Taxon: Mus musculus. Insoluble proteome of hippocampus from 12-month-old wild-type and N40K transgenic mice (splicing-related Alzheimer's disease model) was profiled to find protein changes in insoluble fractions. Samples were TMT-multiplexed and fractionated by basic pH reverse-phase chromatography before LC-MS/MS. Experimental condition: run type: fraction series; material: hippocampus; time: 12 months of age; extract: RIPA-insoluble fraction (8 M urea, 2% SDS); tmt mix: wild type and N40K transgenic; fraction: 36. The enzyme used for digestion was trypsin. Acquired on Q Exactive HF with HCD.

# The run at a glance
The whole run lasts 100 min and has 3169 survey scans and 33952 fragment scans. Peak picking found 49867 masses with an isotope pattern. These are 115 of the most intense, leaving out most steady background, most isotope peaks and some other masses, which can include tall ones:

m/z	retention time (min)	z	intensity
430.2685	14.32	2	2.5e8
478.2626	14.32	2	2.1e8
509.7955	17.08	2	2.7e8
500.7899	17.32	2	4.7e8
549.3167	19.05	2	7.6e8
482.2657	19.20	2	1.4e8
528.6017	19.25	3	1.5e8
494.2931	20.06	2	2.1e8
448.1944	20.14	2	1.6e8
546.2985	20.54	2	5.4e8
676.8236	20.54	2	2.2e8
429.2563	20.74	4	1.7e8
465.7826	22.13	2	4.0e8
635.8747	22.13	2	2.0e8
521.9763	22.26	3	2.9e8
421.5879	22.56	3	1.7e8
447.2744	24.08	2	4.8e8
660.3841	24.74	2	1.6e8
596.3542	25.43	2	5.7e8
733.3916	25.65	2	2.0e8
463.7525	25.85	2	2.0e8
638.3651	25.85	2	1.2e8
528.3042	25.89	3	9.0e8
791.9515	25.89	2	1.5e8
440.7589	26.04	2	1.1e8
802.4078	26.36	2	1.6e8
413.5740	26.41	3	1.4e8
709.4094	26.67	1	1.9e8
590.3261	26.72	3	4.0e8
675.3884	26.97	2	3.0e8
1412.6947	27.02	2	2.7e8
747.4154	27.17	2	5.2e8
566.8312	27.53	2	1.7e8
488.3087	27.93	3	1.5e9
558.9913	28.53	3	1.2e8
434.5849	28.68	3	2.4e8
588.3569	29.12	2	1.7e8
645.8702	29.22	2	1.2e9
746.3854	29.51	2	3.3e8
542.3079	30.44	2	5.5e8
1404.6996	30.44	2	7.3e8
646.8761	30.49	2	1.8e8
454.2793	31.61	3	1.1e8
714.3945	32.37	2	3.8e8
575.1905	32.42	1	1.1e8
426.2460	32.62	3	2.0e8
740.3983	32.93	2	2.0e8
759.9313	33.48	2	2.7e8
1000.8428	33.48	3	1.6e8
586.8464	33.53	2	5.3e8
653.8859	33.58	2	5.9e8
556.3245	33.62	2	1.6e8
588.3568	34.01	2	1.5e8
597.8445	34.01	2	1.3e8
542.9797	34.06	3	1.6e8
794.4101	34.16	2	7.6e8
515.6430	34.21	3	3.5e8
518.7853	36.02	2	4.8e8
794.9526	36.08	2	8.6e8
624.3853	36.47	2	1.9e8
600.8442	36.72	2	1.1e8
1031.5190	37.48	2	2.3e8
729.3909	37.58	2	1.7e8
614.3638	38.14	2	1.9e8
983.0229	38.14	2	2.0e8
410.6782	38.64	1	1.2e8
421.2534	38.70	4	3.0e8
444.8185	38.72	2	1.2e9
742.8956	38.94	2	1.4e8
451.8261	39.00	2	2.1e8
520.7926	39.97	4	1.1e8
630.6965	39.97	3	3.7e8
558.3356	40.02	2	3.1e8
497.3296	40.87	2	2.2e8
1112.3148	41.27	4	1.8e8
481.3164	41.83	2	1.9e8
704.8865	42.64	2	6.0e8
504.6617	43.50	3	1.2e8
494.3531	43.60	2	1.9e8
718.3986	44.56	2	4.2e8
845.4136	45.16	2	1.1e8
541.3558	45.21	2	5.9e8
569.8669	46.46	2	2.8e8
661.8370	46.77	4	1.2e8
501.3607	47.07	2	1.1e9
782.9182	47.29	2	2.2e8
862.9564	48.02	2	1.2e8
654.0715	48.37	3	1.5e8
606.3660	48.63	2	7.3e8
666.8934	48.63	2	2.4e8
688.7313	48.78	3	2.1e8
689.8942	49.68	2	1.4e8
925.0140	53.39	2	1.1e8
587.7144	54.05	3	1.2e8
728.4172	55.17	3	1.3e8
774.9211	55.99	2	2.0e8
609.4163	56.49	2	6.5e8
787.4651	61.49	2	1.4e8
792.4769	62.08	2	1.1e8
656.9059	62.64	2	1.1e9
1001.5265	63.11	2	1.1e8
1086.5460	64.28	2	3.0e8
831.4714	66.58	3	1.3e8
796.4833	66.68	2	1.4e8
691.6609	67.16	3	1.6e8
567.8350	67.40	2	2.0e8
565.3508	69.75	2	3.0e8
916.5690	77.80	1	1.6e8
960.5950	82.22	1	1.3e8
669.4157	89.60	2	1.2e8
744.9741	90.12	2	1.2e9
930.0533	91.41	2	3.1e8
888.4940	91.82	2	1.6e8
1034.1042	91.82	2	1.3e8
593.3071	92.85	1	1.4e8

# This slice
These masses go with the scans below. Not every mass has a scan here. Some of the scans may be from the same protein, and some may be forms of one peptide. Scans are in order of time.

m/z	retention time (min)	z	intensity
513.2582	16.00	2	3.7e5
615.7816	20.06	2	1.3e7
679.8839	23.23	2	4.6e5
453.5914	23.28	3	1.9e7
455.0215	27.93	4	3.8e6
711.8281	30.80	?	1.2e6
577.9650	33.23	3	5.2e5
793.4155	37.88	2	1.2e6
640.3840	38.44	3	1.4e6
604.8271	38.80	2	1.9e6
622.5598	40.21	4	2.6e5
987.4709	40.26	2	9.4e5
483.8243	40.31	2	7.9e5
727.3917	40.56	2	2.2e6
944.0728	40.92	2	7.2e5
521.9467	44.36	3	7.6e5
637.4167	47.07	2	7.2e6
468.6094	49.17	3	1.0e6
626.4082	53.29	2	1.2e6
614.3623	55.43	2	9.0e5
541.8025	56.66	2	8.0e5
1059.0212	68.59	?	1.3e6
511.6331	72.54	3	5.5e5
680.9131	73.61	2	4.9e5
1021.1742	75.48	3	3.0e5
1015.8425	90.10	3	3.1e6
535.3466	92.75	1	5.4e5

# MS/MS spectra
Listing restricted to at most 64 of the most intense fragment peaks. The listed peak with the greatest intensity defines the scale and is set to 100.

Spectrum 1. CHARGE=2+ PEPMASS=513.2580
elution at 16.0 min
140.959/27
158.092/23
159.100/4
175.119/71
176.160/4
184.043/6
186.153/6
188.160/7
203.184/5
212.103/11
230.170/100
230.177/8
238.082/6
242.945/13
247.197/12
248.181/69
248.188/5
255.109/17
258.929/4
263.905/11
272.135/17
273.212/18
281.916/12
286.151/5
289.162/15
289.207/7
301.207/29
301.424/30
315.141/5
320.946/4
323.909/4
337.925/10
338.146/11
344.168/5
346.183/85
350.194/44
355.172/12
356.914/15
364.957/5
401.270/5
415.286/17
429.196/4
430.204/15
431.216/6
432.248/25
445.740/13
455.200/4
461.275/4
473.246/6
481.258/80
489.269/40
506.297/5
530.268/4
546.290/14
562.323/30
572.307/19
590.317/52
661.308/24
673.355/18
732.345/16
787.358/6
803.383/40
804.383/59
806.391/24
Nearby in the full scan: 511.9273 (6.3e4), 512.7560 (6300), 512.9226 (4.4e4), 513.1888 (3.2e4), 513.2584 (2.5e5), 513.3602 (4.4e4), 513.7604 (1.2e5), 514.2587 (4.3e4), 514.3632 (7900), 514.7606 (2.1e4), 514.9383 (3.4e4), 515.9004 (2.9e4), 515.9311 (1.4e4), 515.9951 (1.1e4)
Call: (+229.16)-AMGTM(+15.99)NR (high, 98%)
Protein: Charged multivesicular body protein 2a (Chmp2a, Q9DB34)
Fragment ions: 175.119 (y_1), 289.162 (y_2), 301.207 (b_1), 432.248 (b_2), 489.269 (b_3), 590.317 (b_4), 158.092 (y_1-NH3), 272.135 (y_2-NH3), 473.246 (y_4-CH4SO), 530.268 (y_5-CH4SO), 661.308 (y_6-CH4SO), 572.307 (b_4-H2O), 673.355 (b_5-CH4SO), 273.212 (a_1), 461.275 (a_3), 562.323 (a_4), 481.258 (prec-CH4SO++), 230.170 (tag ion)

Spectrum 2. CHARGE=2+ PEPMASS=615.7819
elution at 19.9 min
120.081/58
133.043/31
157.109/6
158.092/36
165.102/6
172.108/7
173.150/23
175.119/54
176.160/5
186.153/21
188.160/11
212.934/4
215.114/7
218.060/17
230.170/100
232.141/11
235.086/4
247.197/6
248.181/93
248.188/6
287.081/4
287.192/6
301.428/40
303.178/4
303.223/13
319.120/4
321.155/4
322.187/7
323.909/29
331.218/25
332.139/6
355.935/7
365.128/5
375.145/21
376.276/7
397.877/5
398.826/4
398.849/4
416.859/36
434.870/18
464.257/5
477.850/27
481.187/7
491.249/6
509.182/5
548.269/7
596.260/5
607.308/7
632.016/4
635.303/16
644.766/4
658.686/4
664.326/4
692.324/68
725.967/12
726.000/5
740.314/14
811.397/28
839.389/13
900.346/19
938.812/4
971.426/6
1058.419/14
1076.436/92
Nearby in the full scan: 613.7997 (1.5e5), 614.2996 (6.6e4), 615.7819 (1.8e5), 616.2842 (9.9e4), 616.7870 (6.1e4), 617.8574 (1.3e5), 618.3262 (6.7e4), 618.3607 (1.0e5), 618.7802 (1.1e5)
Call: (+229.16)-TC(+57.02)GSGFC(+57.02)GR (high, 99%)
Protein: Keratin, type II cuticular Hb1 (Krt81, Q9ERE2) (or a close relative), a common contaminant
Fragment ions: 175.119 (y_1), 232.141 (y_2), 596.260 (y_5), 740.314 (y_7), 900.346 (y_8), 331.218 (b_1), 491.249 (b_2), 548.269 (b_3), 635.303 (b_4), 692.324 (b_5), 839.389 (b_6), 157.109 (y_1-H2O), 158.092 (y_1-NH3), 215.114 (y_2-NH3), 375.145 (y_3-NH3), 303.223 (a_1), 607.308 (a_4), 664.326 (a_5), 811.397 (a_6), 365.128 (internal-GFC(+57.02)), 120.081 (imm F), 133.043 (imm C(cam)), 230.170 (tag ion)

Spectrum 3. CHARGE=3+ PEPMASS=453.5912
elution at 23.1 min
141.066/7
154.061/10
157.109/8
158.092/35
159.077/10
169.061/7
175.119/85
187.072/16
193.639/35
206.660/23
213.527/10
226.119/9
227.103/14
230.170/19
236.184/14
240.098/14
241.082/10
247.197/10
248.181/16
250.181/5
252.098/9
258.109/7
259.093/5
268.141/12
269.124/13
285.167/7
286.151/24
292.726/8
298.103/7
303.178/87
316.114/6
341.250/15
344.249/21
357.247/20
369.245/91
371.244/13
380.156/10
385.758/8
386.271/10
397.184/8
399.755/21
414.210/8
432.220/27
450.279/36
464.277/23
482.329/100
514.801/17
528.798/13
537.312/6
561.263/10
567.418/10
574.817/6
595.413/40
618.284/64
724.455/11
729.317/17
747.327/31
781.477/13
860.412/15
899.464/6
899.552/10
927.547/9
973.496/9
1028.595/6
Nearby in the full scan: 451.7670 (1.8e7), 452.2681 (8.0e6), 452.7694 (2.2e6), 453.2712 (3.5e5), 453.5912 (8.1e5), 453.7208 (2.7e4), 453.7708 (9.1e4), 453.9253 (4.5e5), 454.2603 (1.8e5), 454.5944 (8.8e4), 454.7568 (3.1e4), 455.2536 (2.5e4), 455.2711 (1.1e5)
Call: (+229.16)-RLLEGEEQR (high, 99%)
Protein: Keratin, type II cuticular Hb1 (Krt81, Q9ERE2) (or a close relative), a common contaminant
Fragment ions: 175.119 (y_1), 303.178 (y_2), 432.220 (y_3), 561.263 (y_4), 618.284 (y_5), 747.327 (y_6), 860.412 (y_7), 973.496 (y_8), 386.271 (b_1), 193.639 (b_1++), 250.181 (b_2++), 371.244 (b_4++), 399.755 (b_5++), 927.547 (b_6), 464.277 (b_6++), 528.798 (b_7++), 157.109 (y_1-H2O), 158.092 (y_1-NH3), 285.167 (y_2-H2O), 286.151 (y_2-NH3), 414.210 (y_3-H2O), 729.317 (y_6-H2O), 482.329 (b_2-NH3), 595.413 (b_3-NH3), 724.455 (b_4-NH3), 781.477 (b_5-NH3), 899.552 (a_6), 159.077 (internal-EG-CO), 169.061 (internal-EG-H2O), 187.072 (internal-EG), 240.098 (internal-EQ-H2O), 241.082 (internal-EE-H2O), 258.109 (internal-EQ), 259.093 (internal-EE), 298.103 (internal-EGE-H2O), 316.114 (internal-EGE), 230.170 (tag ion)

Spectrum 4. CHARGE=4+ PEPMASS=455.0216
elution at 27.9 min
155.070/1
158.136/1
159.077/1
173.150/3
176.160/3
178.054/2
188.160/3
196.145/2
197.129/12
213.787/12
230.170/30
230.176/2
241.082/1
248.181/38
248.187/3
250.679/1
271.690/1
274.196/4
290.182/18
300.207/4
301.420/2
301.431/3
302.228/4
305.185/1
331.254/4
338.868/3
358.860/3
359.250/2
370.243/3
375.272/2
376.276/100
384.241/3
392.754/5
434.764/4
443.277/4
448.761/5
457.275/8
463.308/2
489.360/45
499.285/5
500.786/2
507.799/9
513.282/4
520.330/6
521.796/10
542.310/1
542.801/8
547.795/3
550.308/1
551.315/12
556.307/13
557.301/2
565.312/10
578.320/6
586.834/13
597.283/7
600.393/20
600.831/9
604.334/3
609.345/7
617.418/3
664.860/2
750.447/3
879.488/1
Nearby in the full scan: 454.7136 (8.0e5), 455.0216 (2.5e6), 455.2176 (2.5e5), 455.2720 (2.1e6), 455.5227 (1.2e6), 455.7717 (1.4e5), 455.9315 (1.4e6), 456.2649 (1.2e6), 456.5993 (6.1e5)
Call: (+229.16)-RRLEEESAQLK(+229.16) (high, 99%)
Protein: Rab GTPase-activating protein 1 (Rabgap1, A2AWA9)
Fragment ions: 376.276 (y_1), 489.360 (y_2), 617.418 (y_3), 271.690 (b_2++), 392.754 (b_4++), 457.275 (b_5++), 305.185 (b_5+++), 521.796 (b_6++), 565.312 (b_7++), 600.831 (b_8++), 664.860 (b_9++), 359.250 (y_1-NH3), 600.393 (y_3-NH3), 384.241 (b_4-NH3++), 448.761 (b_5-NH3++), 513.282 (b_6-NH3++), 556.307 (b_7-H2O++), 159.077 (internal-SA), 230.170 (tag ion)

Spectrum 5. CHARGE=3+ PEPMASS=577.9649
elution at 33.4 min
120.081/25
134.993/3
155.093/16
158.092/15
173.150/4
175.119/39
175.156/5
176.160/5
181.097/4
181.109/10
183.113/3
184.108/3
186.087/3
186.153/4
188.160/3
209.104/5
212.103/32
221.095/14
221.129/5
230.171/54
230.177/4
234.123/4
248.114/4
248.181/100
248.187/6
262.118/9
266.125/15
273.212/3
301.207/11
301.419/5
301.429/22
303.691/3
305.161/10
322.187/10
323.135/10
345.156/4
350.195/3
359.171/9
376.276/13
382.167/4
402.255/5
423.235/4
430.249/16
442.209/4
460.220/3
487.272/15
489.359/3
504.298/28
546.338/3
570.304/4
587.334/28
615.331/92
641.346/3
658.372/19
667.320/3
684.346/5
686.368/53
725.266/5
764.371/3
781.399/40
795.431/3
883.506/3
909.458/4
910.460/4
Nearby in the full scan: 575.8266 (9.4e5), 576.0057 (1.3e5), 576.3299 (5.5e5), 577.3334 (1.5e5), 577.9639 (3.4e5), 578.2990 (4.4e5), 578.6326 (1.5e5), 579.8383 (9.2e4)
Call: (+229.16)-AEGQAHQPNFTFR (high, 99%)
Protein: RISC-loading complex subunit TARBP2 (Tarbp2, P97473)
Fragment ions: 175.119 (y_1), 322.187 (y_2), 423.235 (y_3), 570.304 (y_4), 684.346 (y_5), 781.399 (y_6), 909.458 (y_7), 301.207 (b_1), 430.249 (b_2), 487.272 (b_3), 615.331 (b_4), 686.368 (b_5), 158.092 (y_1-NH3), 305.161 (y_2-NH3), 667.320 (y_5-NH3), 764.371 (y_6-NH3), 273.212 (a_1), 402.255 (a_2), 587.334 (a_4), 658.372 (a_5), 181.109 (internal-AH-CO), 184.108 (internal-PN-CO), 186.087 (internal-GQ), 209.104 (internal-AH), 212.103 (internal-PN), 234.123 (internal-NF-CO), 262.118 (internal-NF), 266.125 (internal-HQ), 359.171 (internal-PNF), 460.220 (internal-PNFT), 120.081 (imm F), 230.171 (tag ion), 910.460 (y_7 iso1)

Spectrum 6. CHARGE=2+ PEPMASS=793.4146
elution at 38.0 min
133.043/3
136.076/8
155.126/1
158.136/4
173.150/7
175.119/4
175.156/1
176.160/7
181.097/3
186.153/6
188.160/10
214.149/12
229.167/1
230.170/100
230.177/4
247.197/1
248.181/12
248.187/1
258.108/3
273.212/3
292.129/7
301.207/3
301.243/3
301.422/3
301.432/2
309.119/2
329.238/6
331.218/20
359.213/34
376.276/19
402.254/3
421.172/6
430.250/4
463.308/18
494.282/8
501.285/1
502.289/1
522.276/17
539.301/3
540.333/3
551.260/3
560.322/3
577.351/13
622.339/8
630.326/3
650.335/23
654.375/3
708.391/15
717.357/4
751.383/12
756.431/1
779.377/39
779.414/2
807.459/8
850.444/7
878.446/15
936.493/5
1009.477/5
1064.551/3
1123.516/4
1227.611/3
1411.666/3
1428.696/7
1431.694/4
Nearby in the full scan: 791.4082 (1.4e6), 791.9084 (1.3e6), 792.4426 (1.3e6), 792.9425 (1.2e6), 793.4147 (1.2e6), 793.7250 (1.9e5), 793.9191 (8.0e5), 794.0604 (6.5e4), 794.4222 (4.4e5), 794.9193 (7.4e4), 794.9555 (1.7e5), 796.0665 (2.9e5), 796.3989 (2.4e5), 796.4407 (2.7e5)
Call: (+229.16)-EYQEVMNSK(+229.16) (fairly high, 90%)
Protein: Keratin, type II cuticular Hb1 (Krt81, Q9ERE2) (or a close relative), a common contaminant
Fragment ions: 376.276 (y_1), 463.308 (y_2), 577.351 (y_3), 708.391 (y_4), 807.459 (y_5), 1064.551 (y_7), 359.213 (b_1), 522.276 (b_2), 650.335 (b_3), 779.377 (b_4), 878.446 (b_5), 1009.477 (b_6), 560.322 (y_3-NH3), 331.218 (a_1), 494.282 (a_2), 622.339 (a_3), 751.383 (a_4), 258.108 (internal-QE), 292.129 (internal-YQ), 421.172 (internal-YQE), 136.076 (imm Y), 230.170 (tag ion)

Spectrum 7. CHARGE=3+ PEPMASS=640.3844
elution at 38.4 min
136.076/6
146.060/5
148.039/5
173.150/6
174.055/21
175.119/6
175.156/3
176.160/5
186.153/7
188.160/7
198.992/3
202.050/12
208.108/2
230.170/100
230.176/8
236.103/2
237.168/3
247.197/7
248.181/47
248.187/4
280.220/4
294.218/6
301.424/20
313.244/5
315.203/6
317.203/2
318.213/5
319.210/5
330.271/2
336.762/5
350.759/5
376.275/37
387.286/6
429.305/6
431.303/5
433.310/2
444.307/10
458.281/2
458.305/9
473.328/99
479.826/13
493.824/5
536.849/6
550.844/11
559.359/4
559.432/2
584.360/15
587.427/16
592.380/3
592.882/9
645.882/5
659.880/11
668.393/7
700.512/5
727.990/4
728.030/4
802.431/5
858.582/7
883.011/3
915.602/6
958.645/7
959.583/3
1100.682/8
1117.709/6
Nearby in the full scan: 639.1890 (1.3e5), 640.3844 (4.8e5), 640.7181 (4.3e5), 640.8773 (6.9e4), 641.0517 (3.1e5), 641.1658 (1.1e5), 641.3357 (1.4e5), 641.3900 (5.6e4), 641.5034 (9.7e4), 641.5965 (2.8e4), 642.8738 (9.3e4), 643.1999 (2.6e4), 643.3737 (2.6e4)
Call: (+229.16)-K(+229.16)LTGGANW(+31.99)QPK(+229.16) (fairly high, 90%)
Protein: Clathrin coat assembly protein AP180 (Snap91, Q61548)
Fragment ions: 376.275 (y_1), 473.328 (y_2), 237.168 (y_2++), 587.427 (b_1), 294.218 (b_1++), 700.512 (b_2), 350.759 (b_2++), 858.582 (b_4), 915.602 (b_5), 458.305 (b_5++), 493.824 (b_6++), 1100.682 (b_7), 550.844 (b_7++), 659.880 (b_8++), 584.360 (y_3-NH3), 802.431 (y_4-NH3), 559.432 (a_1), 230.170 (tag ion)

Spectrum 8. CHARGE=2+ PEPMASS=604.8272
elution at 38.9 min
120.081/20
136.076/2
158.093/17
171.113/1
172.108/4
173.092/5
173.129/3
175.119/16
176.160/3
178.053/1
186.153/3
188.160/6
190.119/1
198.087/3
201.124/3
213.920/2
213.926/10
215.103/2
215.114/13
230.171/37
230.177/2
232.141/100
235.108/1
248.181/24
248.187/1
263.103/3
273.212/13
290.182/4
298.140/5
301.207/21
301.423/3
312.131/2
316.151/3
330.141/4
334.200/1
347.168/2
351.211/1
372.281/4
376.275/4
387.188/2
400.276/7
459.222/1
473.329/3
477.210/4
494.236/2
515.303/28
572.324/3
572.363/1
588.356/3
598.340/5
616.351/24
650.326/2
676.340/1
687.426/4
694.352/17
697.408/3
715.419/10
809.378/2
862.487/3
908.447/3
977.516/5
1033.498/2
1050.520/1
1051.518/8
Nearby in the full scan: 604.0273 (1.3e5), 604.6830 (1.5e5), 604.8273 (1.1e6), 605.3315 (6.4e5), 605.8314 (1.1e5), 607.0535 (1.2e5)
Call: (+229.16)-AVDTVFN(+0.98)GR (high, 99%)
Protein: EMILIN-1 (Emilin1, Q99K41)
Fragment ions: 175.119 (y_1), 232.141 (y_2), 347.168 (y_3), 494.236 (y_4), 694.352 (y_6), 809.378 (y_7), 908.447 (y_8), 301.207 (b_1), 400.276 (b_2), 515.303 (b_3), 616.351 (b_4), 715.419 (b_5), 862.487 (b_6), 977.516 (b_7), 158.093 (y_1-NH3), 215.114 (y_2-NH3), 330.141 (y_3-NH3), 477.210 (y_4-NH3), 676.340 (y_6-H2O), 598.340 (b_4-H2O), 697.408 (b_5-H2O), 273.212 (a_1), 372.281 (a_2), 588.356 (a_4), 687.426 (a_5), 173.129 (internal-TV-CO), 201.124 (internal-TV), 215.103 (internal-VD), 235.108 (internal-FN(+0.98)-CO), 263.103 (internal-FN(+0.98)), 298.140 (internal-VDT-H2O), 316.151 (internal-VDT), 120.081 (imm F), 230.171 (tag ion)

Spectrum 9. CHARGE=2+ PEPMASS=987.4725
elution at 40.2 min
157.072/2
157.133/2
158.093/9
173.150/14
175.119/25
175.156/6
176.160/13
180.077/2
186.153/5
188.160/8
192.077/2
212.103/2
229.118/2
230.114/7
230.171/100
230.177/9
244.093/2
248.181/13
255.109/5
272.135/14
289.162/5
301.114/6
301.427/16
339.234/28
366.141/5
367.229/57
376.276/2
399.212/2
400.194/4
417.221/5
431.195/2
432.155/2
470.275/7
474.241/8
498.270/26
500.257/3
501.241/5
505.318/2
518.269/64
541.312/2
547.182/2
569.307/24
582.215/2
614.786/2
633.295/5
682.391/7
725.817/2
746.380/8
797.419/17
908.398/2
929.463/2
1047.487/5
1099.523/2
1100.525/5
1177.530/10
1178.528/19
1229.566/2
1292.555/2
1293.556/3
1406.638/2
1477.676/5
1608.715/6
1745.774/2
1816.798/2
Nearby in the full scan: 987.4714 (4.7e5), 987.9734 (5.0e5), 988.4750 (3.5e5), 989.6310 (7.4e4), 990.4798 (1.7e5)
Call: (+229.16)-HMALDMGNEIDTQNR (high, 99%)
Protein: Synaptosomal-associated protein 25 (Snap25, P60879)
Fragment ions: 175.119 (y_1), 289.162 (y_2), 417.221 (y_3), 518.269 (y_4), 633.295 (y_5), 746.380 (y_6), 1177.530 (y_10), 1292.555 (y_11), 367.229 (b_1), 498.270 (b_2), 569.307 (b_3), 682.391 (b_4), 797.419 (b_5), 1099.523 (b_8), 614.786 (b_9++), 158.093 (y_1-NH3), 272.135 (y_2-NH3), 399.212 (y_3-H2O), 400.194 (y_3-NH3), 500.257 (y_4-H2O), 501.241 (y_4-NH3), 339.234 (a_1), 470.275 (a_2), 541.312 (a_3), 212.103 (internal-TQ-H2O), 229.118 (internal-LD), 230.114 (internal-TQ), 244.093 (internal-NE), 301.114 (internal-GNE), 431.195 (internal-MALD), 432.155 (internal-MGNE), 230.171 (tag ion), 1293.556 (y_11 iso1)

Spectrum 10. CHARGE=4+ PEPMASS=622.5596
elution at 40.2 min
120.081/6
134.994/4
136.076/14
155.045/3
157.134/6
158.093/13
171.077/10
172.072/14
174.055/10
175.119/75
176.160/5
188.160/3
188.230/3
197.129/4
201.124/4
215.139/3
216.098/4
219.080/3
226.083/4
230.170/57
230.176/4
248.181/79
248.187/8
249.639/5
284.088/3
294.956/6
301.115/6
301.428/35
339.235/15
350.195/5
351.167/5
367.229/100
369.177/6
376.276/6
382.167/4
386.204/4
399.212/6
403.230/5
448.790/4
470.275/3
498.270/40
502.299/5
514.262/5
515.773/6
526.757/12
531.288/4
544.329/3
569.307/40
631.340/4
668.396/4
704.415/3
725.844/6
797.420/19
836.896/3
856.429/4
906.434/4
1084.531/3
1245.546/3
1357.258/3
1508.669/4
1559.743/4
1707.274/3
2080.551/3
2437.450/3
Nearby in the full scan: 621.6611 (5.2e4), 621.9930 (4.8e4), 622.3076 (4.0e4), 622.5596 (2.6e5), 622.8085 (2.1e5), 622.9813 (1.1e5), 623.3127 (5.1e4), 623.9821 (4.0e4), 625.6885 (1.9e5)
Call: (+229.16)-HMALDMGNEIDTQNRQIDR selected as M+1 (fairly high, 85%)
Protein: Synaptosomal-associated protein 25 (Snap25, P60879)
Fragment ions: 175.119 (y_1), 403.230 (y_3), 531.288 (y_4), 515.773 (y_8++), 367.229 (b_1), 498.270 (b_2), 249.639 (b_2++), 569.307 (b_3), 797.420 (b_5), 399.212 (b_5++), 158.093 (y_1-NH3), 386.204 (y_3-NH3), 514.262 (y_4-NH3), 836.896 (y_14-NH3++), 339.235 (a_1), 470.275 (a_2), 172.072 (internal-GN), 301.115 (internal-GNE), 230.170 (tag ion)

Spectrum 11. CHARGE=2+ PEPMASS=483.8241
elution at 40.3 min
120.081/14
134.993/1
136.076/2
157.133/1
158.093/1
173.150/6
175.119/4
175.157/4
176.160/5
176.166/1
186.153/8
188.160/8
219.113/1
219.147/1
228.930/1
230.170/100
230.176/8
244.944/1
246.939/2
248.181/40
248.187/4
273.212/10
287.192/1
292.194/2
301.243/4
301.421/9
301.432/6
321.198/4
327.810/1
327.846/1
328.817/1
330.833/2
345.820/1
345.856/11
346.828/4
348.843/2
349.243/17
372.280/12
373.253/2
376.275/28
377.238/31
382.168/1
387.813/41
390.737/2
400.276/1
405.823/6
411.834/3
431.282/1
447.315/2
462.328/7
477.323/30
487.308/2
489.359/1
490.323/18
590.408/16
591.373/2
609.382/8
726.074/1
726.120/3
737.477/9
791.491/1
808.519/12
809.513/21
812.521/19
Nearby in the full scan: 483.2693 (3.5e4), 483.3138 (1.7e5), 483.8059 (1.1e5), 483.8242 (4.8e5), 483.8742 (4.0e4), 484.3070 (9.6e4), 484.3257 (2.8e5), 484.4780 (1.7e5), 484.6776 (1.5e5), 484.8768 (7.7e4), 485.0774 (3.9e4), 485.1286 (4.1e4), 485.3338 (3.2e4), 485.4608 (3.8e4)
Call: not identified

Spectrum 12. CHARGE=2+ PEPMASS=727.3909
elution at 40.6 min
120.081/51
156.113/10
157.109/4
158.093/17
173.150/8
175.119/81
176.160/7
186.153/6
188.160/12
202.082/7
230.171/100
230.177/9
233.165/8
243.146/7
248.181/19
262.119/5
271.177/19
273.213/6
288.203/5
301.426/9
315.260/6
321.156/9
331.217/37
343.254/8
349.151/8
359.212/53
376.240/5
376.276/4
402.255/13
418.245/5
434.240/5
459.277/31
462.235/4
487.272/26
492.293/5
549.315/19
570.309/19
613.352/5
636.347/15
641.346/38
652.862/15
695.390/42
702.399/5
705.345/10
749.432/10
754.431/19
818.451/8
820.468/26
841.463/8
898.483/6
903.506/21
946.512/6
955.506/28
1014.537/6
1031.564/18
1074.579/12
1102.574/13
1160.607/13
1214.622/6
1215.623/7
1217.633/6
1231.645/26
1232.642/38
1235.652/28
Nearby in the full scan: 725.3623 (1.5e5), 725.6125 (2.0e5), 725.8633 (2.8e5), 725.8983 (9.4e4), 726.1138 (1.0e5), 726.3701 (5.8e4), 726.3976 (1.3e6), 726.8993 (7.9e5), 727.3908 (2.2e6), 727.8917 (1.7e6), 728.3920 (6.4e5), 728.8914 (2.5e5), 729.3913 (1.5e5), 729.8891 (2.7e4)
Call: (+229.16)-EQM(+15.99)AISGGFIR (high, 99%)
Protein: Synaptosomal-associated protein 25 (Snap25, P60879)
Fragment ions: 175.119 (y_1), 288.203 (y_2), 492.293 (y_4), 549.315 (y_5), 636.347 (y_6), 749.432 (y_7), 820.468 (y_8), 359.212 (b_1), 487.272 (b_2), 705.345 (b_4), 157.109 (y_1-H2O), 158.093 (y_1-NH3), 271.177 (y_2-NH3), 418.245 (y_3-NH3), 903.506 (y_9-CH4SO), 1031.564 (y_10-CH4SO), 570.309 (b_3-CH4SO), 641.346 (b_4-CH4SO), 754.431 (b_5-CH4SO), 841.463 (b_6-CH4SO), 898.483 (b_7-CH4SO), 955.506 (b_8-CH4SO), 1102.574 (b_9-CH4SO), 331.217 (a_1), 459.277 (a_2), 695.390 (prec-CH4SO++), 202.082 (internal-SGG), 262.119 (internal-GGF), 349.151 (internal-SGGF), 120.081 (imm F), 230.171 (tag ion)

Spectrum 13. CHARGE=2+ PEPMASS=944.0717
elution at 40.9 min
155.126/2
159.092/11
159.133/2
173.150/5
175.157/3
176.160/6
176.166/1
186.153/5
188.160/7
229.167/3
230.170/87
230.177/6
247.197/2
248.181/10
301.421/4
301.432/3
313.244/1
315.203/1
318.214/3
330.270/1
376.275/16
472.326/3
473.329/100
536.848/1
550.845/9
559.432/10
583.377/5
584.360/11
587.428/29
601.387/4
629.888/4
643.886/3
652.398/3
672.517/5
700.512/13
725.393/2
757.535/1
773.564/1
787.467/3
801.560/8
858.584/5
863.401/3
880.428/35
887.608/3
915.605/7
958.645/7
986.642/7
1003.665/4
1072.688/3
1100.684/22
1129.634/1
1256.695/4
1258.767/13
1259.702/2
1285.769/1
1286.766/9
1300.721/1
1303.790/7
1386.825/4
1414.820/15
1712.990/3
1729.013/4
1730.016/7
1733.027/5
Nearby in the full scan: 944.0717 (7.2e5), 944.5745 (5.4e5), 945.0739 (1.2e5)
Against scan 7, the neutral mass is about 32.00 Da lighter. Recurring here: scan 7's b_1, b_2, b_4, b_5, b_7, b_7++, y_1 and y_2. Shifted by that mass, divided by the ion's charge: scan 7's b_8++ to 643.886.
Call: (+229.16)-K(+229.16)LTGGANWQPK(+229.16) (fairly high, 90%)
Protein: Clathrin coat assembly protein AP180 (Snap91, Q61548)
Fragment ions: 376.275 (y_1), 473.329 (y_2), 601.387 (y_3), 787.467 (y_4), 1300.721 (y_10), 587.428 (b_1), 700.512 (b_2), 801.560 (b_3), 858.584 (b_4), 915.605 (b_5), 986.642 (b_6), 1100.684 (b_7), 550.845 (b_7++), 1286.766 (b_8), 643.886 (b_8++), 1414.820 (b_9), 583.377 (y_3-H2O), 584.360 (y_3-NH3), 559.432 (a_1), 672.517 (a_2), 773.564 (a_3), 887.608 (a_5), 958.645 (a_6), 1072.688 (a_7), 1258.767 (a_8), 1386.825 (a_9), 159.092 (imm W), 230.170 (tag ion)

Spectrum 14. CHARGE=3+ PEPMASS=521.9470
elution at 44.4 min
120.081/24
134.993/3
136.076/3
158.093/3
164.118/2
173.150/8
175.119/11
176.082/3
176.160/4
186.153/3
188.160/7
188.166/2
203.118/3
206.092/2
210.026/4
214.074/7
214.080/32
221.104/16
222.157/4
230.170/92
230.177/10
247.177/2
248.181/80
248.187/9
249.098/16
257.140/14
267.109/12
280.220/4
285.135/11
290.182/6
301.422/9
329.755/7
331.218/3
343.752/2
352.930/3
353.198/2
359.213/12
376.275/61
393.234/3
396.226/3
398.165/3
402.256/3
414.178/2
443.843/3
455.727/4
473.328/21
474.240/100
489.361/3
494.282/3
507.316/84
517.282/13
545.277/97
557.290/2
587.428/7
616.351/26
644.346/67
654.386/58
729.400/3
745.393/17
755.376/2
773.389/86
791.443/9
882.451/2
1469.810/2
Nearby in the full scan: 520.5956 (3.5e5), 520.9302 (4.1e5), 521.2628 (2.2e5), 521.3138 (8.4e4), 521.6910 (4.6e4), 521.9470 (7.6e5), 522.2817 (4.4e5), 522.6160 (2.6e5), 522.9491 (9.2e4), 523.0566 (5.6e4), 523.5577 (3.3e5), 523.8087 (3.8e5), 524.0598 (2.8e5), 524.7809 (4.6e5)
Call: (+229.16)-EDAVEHFMK(+229.16) (high, 99%)
Protein: Poly [ADP-ribose] polymerase (Parp1, Q921K2)
Fragment ions: 376.275 (y_1), 507.316 (y_2), 654.386 (y_3), 791.443 (y_4), 396.226 (y_4++), 359.213 (b_1), 474.240 (b_2), 545.277 (b_3), 644.346 (b_4), 773.389 (b_5), 455.727 (b_6++), 755.376 (b_5-H2O), 331.218 (a_1), 517.282 (a_3), 616.351 (a_4), 745.393 (a_5), 249.098 (internal-EH-H2O), 257.140 (internal-HF-CO), 267.109 (internal-EH), 285.135 (internal-HF), 414.178 (internal-EHF), 120.081 (imm F), 230.170 (tag ion)

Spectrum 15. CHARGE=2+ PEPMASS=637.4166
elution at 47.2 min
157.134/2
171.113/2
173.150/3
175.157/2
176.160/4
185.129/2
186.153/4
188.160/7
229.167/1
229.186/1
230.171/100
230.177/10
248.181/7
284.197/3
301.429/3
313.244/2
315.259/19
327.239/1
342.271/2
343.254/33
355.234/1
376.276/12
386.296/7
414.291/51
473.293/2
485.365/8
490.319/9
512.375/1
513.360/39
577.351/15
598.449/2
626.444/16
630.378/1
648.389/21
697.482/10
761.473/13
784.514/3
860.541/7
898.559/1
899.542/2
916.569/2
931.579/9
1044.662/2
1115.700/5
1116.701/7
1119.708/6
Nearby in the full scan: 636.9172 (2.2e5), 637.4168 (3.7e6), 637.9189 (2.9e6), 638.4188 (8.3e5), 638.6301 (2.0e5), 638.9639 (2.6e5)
Call: (+229.16)-LAVIASNK(+229.16) (high, 99%)
Protein: Large ribosomal subunit protein uL13m (Mrpl13, Q9D1P0)
Fragment ions: 376.276 (y_1), 490.319 (y_2), 577.351 (y_3), 648.389 (y_4), 761.473 (y_5), 860.541 (y_6), 931.579 (y_7), 343.254 (b_1), 414.291 (b_2), 513.360 (b_3), 626.444 (b_4), 697.482 (b_5), 784.514 (b_6), 898.559 (b_7), 473.293 (y_2-NH3), 630.378 (y_4-H2O), 315.259 (a_1), 386.296 (a_2), 485.365 (a_3), 598.449 (a_4), 157.134 (internal-IA-CO), 171.113 (internal-AV), 185.129 (internal-IA), 284.197 (internal-AVI), 355.234 (internal-AVIA), 230.171 (tag ion)

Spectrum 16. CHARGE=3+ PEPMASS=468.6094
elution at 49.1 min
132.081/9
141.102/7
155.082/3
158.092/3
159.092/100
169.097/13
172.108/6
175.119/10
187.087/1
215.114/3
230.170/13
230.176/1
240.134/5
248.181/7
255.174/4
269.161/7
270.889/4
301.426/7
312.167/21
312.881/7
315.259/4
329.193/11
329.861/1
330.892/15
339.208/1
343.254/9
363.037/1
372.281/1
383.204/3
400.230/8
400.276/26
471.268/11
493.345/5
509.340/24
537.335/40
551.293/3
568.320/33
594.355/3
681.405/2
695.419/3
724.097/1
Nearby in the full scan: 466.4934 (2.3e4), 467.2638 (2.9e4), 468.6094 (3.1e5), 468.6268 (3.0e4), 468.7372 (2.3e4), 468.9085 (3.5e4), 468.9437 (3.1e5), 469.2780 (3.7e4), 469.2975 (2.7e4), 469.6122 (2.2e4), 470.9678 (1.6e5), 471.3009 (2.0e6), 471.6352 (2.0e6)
Call: (+229.16)-LGHWLPAAPGR (high, 99%)
Protein: EMILIN-1 (Emilin1, Q99K41)
Fragment ions: 175.119 (y_1), 329.193 (y_3), 400.230 (y_4), 471.268 (y_5), 568.320 (y_6), 681.405 (y_7), 343.254 (b_1), 400.276 (b_2), 537.335 (b_3), 158.092 (y_1-NH3), 215.114 (y_2-NH3), 312.167 (y_3-NH3), 383.204 (y_4-NH3), 551.293 (y_6-NH3), 315.259 (a_1), 372.281 (a_2), 509.340 (a_3), 141.102 (internal-PA-CO), 155.082 (internal-PG), 169.097 (internal-PA), 240.134 (internal-PAA), 159.092 (imm W), 230.170 (tag ion)

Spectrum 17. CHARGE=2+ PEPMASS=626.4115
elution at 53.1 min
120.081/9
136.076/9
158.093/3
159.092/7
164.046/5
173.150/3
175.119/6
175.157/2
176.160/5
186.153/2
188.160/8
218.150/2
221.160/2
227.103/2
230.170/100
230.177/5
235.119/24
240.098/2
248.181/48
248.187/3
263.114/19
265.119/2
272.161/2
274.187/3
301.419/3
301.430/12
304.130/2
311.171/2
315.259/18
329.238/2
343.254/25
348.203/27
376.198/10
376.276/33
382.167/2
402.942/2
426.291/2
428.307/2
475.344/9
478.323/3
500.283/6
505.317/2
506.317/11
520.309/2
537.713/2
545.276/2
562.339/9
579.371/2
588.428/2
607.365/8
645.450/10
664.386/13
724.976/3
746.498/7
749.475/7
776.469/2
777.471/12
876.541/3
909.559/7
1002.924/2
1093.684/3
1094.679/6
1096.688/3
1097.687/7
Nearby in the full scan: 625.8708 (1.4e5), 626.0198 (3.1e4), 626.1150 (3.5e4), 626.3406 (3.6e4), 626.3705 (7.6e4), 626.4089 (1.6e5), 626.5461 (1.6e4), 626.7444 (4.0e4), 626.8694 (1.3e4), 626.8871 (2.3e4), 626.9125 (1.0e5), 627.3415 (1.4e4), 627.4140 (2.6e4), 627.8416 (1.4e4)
Call: (+229.16)-LYTGLVK(+229.16) (high, 99%)
Protein: Methylmalonic aciduria type A homolog, mitochondrial (Mmaa, Q8C7H1)
Fragment ions: 376.276 (y_1), 475.344 (y_2), 588.428 (y_3), 645.450 (y_4), 746.498 (y_5), 909.559 (y_6), 343.254 (b_1), 506.317 (b_2), 607.365 (b_3), 664.386 (b_4), 777.471 (b_5), 876.541 (b_6), 315.259 (a_1), 478.323 (a_2), 579.371 (a_3), 749.475 (a_5), 272.161 (internal-TGL), 136.076 (imm Y), 230.170 (tag ion)

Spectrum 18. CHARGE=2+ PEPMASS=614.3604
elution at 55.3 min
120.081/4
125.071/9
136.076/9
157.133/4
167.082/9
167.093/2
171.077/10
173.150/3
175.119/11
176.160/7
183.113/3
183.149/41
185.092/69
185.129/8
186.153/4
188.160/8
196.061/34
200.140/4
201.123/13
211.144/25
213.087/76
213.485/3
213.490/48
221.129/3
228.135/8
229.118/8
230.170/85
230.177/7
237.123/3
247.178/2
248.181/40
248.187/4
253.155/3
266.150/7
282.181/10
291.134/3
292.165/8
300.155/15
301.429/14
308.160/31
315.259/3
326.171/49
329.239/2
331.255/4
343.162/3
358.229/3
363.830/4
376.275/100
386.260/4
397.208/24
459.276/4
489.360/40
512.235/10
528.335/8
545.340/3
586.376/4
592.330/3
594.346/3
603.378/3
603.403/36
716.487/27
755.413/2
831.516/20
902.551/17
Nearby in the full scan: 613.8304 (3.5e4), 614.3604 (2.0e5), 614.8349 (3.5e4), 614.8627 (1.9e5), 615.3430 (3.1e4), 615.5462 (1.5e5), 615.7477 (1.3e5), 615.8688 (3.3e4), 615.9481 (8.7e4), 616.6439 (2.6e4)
Call: DPLADLNIK(+229.16) (high, 99%)
Protein: Clathrin coat assembly protein AP180 (Snap91, Q61548)
Fragment ions: 376.275 (y_1), 489.360 (y_2), 603.403 (y_3), 716.487 (y_4), 831.516 (y_5), 902.551 (y_6), 213.087 (b_2), 326.171 (b_3), 397.208 (b_4), 512.235 (b_5), 586.376 (y_3-NH3), 308.160 (b_3-H2O), 185.092 (a_2), 157.133 (internal-LA-CO), 183.149 (internal-PL-CO), 185.129 (internal-LA), 200.140 (internal-LN-CO), 201.123 (internal-DL-CO), 211.144 (internal-PL), 228.135 (internal-LN), 229.118 (internal-DL), 282.181 (internal-PLA), 300.155 (internal-LAD), 343.162 (internal-DLN), 230.170 (tag ion)

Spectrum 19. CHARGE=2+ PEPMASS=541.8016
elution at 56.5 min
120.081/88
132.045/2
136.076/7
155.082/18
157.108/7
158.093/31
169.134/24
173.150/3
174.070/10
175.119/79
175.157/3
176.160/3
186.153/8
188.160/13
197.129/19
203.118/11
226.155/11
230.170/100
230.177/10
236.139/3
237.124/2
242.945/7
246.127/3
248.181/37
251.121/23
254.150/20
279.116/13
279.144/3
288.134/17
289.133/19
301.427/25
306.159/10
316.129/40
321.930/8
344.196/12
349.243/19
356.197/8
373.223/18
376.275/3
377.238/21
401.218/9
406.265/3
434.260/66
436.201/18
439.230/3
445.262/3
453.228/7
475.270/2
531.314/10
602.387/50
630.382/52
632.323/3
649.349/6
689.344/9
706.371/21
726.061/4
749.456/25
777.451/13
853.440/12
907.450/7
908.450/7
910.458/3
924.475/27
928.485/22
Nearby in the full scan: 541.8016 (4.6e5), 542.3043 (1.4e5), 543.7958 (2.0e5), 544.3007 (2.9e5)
Call: (+229.16)-FGPVFMR (fairly high, 90%)
Protein: Pentatricopeptide repeat-containing protein 2, mitochondrial (Ptcd2, Q8R3K3)
Fragment ions: 175.119 (y_1), 306.159 (y_2), 453.228 (y_3), 649.349 (y_5), 706.371 (y_6), 377.238 (b_1), 434.260 (b_2), 531.314 (b_3), 630.382 (b_4), 777.451 (b_5), 157.108 (y_1-H2O), 158.093 (y_1-NH3), 289.133 (y_2-NH3), 436.201 (y_3-NH3), 632.323 (y_5-NH3), 689.344 (y_6-NH3), 349.243 (a_1), 406.265 (a_2), 602.387 (a_4), 749.456 (a_5), 155.082 (internal-GP), 169.134 (internal-PV-CO), 197.129 (internal-PV), 251.121 (internal-FM-CO), 254.150 (internal-GPV), 279.116 (internal-FM), 344.196 (internal-PVF), 401.218 (internal-GPVF), 120.081 (imm F), 230.170 (tag ion)

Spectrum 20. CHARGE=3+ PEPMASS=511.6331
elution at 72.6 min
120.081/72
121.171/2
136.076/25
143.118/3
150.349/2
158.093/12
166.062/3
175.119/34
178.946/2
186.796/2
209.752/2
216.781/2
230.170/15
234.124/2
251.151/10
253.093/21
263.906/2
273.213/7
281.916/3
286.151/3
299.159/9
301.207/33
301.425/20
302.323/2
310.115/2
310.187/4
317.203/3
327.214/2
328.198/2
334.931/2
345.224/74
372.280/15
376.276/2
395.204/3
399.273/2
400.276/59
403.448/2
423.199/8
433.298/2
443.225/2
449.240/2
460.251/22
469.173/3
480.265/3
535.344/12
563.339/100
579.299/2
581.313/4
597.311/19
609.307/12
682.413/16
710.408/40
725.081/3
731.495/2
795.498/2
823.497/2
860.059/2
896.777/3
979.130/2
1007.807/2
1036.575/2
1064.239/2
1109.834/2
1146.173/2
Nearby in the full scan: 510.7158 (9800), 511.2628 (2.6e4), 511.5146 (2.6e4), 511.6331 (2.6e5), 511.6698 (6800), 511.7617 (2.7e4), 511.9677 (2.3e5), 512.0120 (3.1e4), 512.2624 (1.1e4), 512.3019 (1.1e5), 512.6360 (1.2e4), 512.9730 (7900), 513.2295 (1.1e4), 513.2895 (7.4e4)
Call: (+229.16)-AVYFILHDGLR (high, 99%)
Protein: Nischarin (Nisch, Q80TM9)
Fragment ions: 175.119 (y_1), 345.224 (y_3), 460.251 (y_4), 597.311 (y_5), 299.159 (y_5++), 301.207 (b_1), 400.276 (b_2), 563.339 (b_3), 710.408 (b_4), 823.497 (b_5), 158.093 (y_1-NH3), 327.214 (y_3-H2O), 328.198 (y_3-NH3), 443.225 (y_4-NH3), 579.299 (y_5-H2O), 273.213 (a_1), 372.280 (a_2), 535.344 (a_3), 682.413 (a_4), 795.498 (a_5), 251.151 (internal-LH), 253.093 (internal-HD), 310.115 (internal-HDG), 423.199 (internal-LHDG), 120.081 (imm F), 136.076 (imm Y), 230.170 (tag ion)

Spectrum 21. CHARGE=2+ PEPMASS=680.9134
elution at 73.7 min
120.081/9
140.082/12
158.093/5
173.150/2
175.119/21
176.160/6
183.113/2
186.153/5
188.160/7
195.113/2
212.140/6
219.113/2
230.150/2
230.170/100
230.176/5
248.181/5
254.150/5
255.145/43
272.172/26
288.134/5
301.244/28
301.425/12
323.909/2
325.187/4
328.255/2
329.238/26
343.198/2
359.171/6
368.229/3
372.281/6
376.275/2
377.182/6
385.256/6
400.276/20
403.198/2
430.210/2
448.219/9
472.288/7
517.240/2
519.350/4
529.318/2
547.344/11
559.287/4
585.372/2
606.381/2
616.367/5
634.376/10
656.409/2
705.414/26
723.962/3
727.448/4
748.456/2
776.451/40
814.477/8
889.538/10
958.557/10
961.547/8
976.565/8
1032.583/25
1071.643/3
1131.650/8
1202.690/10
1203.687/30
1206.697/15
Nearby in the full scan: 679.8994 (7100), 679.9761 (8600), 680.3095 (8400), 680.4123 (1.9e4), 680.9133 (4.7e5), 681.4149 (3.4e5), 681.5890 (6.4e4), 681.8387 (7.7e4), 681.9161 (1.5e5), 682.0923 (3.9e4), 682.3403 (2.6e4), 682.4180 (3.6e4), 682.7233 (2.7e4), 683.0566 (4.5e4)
Call: (+229.16)-VAFSAALSLPR (high, 99%)
Protein: EMILIN-1 (Emilin1, Q99K41)
Fragment ions: 175.119 (y_1), 272.172 (y_2), 385.256 (y_3), 472.288 (y_4), 585.372 (y_5), 656.409 (y_6), 727.448 (y_7), 814.477 (y_8), 961.547 (y_9), 1032.583 (y_10), 329.238 (b_1), 400.276 (b_2), 547.344 (b_3), 634.376 (b_4), 705.414 (b_5), 776.451 (b_6), 889.538 (b_7), 976.565 (b_8), 158.093 (y_1-NH3), 255.145 (y_2-NH3), 368.229 (y_3-NH3), 616.367 (b_4-H2O), 958.557 (b_8-H2O), 1071.643 (b_9-H2O), 301.244 (a_1), 372.281 (a_2), 519.350 (a_3), 606.381 (a_4), 748.456 (a_6), 219.113 (internal-AF), 343.198 (internal-SAAL), 377.182 (internal-AFSA), 120.081 (imm F), 230.170 (tag ion)

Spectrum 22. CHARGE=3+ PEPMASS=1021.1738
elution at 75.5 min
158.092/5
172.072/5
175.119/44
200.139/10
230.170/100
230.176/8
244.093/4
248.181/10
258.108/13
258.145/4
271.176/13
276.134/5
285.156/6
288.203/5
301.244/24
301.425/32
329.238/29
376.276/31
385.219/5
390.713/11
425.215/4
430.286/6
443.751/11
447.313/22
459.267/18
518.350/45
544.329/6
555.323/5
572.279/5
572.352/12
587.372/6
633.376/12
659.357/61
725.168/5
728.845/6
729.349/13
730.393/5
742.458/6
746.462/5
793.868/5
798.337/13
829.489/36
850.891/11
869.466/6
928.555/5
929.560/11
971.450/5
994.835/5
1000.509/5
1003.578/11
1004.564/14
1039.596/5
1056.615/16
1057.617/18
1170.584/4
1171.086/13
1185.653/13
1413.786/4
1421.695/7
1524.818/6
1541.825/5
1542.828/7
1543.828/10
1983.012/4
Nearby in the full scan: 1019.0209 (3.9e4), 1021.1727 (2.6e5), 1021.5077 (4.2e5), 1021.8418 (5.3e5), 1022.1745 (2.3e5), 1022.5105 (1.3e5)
Call: (+229.16)-VTNDARENEM(+15.99)DENLEQVSGIIGNLR (high, 99%)
Protein: Synaptosomal-associated protein 25 (Snap25, P60879)
Fragment ions: 175.119 (y_1), 288.203 (y_2), 459.267 (y_4), 572.352 (y_5), 742.458 (y_7), 829.489 (y_8), 928.555 (y_9), 1056.615 (y_10), 1185.653 (y_11), 1541.825 (y_14), 329.238 (b_1), 430.286 (b_2), 544.329 (b_3), 659.357 (b_4), 730.393 (b_5), 443.751 (b_6++), 158.092 (y_1-NH3), 271.176 (y_2-NH3), 385.219 (y_3-NH3), 555.323 (y_5-NH3), 1039.596 (y_10-NH3), 869.466 (b_6-NH3), 301.244 (a_1), 172.072 (internal-GN), 244.093 (internal-EN), 258.108 (internal-EQ), 258.145 (internal-SGI), 285.156 (internal-IGN), 230.170 (tag ion), 1057.617 (y_10 iso1), 1542.828 (y_14 iso1), 1543.828 (y_14 iso2)

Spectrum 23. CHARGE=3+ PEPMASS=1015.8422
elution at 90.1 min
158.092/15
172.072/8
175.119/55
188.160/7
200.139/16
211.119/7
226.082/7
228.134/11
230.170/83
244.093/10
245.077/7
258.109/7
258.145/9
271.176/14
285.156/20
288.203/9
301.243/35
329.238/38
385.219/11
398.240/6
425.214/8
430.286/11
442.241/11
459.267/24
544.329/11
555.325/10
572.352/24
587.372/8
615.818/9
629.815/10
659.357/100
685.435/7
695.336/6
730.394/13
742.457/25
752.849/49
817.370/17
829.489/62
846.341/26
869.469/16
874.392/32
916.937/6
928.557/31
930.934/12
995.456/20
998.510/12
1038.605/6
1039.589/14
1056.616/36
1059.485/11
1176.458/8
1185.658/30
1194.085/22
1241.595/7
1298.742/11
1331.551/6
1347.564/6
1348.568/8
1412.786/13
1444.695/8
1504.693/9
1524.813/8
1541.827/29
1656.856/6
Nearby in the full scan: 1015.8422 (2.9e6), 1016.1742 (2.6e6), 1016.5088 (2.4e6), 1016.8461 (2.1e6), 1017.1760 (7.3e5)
Compared with scan 22, this peptide measures about 15.99 Da lighter. The peaks in common include that scan's y_4, y_5, y_7, y_8, y_9, y_10, y_11 and y_14.
Call: (+229.16)-VTNDARENEMDENLEQVSGIIGNLR (high, 99%)
Protein: Synaptosomal-associated protein 25 (Snap25, P60879)
Fragment ions: 175.119 (y_1), 288.203 (y_2), 459.267 (y_4), 572.352 (y_5), 685.435 (y_6), 742.457 (y_7), 829.489 (y_8), 928.557 (y_9), 1056.616 (y_10), 1185.658 (y_11), 1298.742 (y_12), 1412.786 (y_13), 1541.827 (y_14), 1656.856 (y_15), 1194.085 (y_21++), 329.238 (b_1), 430.286 (b_2), 544.329 (b_3), 659.357 (b_4), 730.394 (b_5), 629.815 (b_9++), 695.336 (b_10++), 1504.693 (b_11), 752.849 (b_11++), 817.370 (b_12++), 874.392 (b_13++), 930.934 (b_14++), 995.456 (b_15++), 1059.485 (b_16++), 158.092 (y_1-NH3), 271.176 (y_2-NH3), 385.219 (y_3-NH3), 442.241 (y_4-NH3), 555.325 (y_5-NH3), 1038.605 (y_10-H2O), 1039.589 (y_10-NH3), 1524.813 (y_14-NH3), 869.469 (b_6-NH3), 998.510 (b_7-NH3), 1241.595 (b_9-NH3), 301.243 (a_1), 172.072 (internal-GN), 200.139 (internal-NL-CO), 226.082 (internal-EN-H2O), 228.134 (internal-NL), 244.093 (internal-EN), 245.077 (internal-DE), 258.109 (internal-EQ), 258.145 (internal-SGI), 285.156 (internal-IGN), 398.240 (internal-IIGN), 230.170 (tag ion)

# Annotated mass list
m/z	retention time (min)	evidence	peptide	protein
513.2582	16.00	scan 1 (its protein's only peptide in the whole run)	(+229.16)-AMGTM(+15.99)NR	Chmp2a (rests on one peptide)
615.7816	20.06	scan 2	(+229.16)-TC(+57.02)GSGFC(+57.02)GR	Krt81 (or a close relative), a contaminant
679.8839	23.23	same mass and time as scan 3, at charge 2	(+229.16)-RLLEGEEQR	Krt81 (or a close relative), a contaminant
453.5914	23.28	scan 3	(+229.16)-RLLEGEEQR	Krt81 (or a close relative), a contaminant
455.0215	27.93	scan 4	(+229.16)-RRLEEESAQLK(+229.16)	Rabgap1
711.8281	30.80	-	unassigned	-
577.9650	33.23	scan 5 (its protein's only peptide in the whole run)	(+229.16)-AEGQAHQPNFTFR	Tarbp2 (rests on one peptide)
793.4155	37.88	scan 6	(+229.16)-EYQEVMNSK(+229.16)	Krt81 (or a close relative), a contaminant
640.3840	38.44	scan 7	(+229.16)-K(+229.16)LTGGANW(+31.99)QPK(+229.16)	Snap91
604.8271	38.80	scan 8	(+229.16)-AVDTVFN(+0.98)GR	Emilin1
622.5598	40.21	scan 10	(+229.16)-HMALDMGNEIDTQNRQIDR selected as M+1	Snap25
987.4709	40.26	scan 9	(+229.16)-HMALDMGNEIDTQNR	Snap25
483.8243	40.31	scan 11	unassigned	-
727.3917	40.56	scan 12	(+229.16)-EQM(+15.99)AISGGFIR	Snap25
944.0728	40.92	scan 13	(+229.16)-K(+229.16)LTGGANWQPK(+229.16)	Snap91
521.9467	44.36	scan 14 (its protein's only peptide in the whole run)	(+229.16)-EDAVEHFMK(+229.16)	Parp1 (rests on one peptide)
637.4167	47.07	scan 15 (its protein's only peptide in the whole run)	(+229.16)-LAVIASNK(+229.16)	Mrpl13 (rests on one peptide)
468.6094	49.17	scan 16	(+229.16)-LGHWLPAAPGR	Emilin1
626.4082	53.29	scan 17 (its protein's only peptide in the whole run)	(+229.16)-LYTGLVK(+229.16)	Mmaa (rests on one peptide)
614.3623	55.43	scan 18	DPLADLNIK(+229.16)	Snap91
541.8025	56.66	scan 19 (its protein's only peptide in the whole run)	(+229.16)-FGPVFMR	Ptcd2 (rests on one peptide)
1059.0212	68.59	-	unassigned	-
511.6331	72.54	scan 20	(+229.16)-AVYFILHDGLR	Nisch
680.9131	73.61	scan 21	(+229.16)-VAFSAALSLPR	Emilin1
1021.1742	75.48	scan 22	(+229.16)-VTNDARENEM(+15.99)DENLEQVSGIIGNLR	Snap25
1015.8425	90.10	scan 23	(+229.16)-VTNDARENEMDENLEQVSGIIGNLR	Snap25
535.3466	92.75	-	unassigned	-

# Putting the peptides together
- Scans 2, 3 and 6: 3 peptides of Keratin, type II cuticular Hb1 (Krt81, Q9ERE2), a common contaminant. These scans cover residues 2-10, 388-396 and 408-416 of its 481 residues. 2 of the peptides could also come from a close relative.
- Scans 7, 13 and 18: 2 peptides of Clathrin coat assembly protein AP180 (Snap91, Q61548). These scans cover residues 786-796 and 890-898 of its 901 residues.
- Scans 8, 16 and 21: 3 peptides of EMILIN-1 (Emilin1, Q99K41). These scans cover residues 215-223, 436-446 and 872-882 of its 1017 residues.
- Scans 9, 10, 12, 22 and 23: 4 peptides of Synaptosomal-associated protein 25 (Snap25, P60879). These scans cover residues 125-135 and 137-180 of its 206 residues.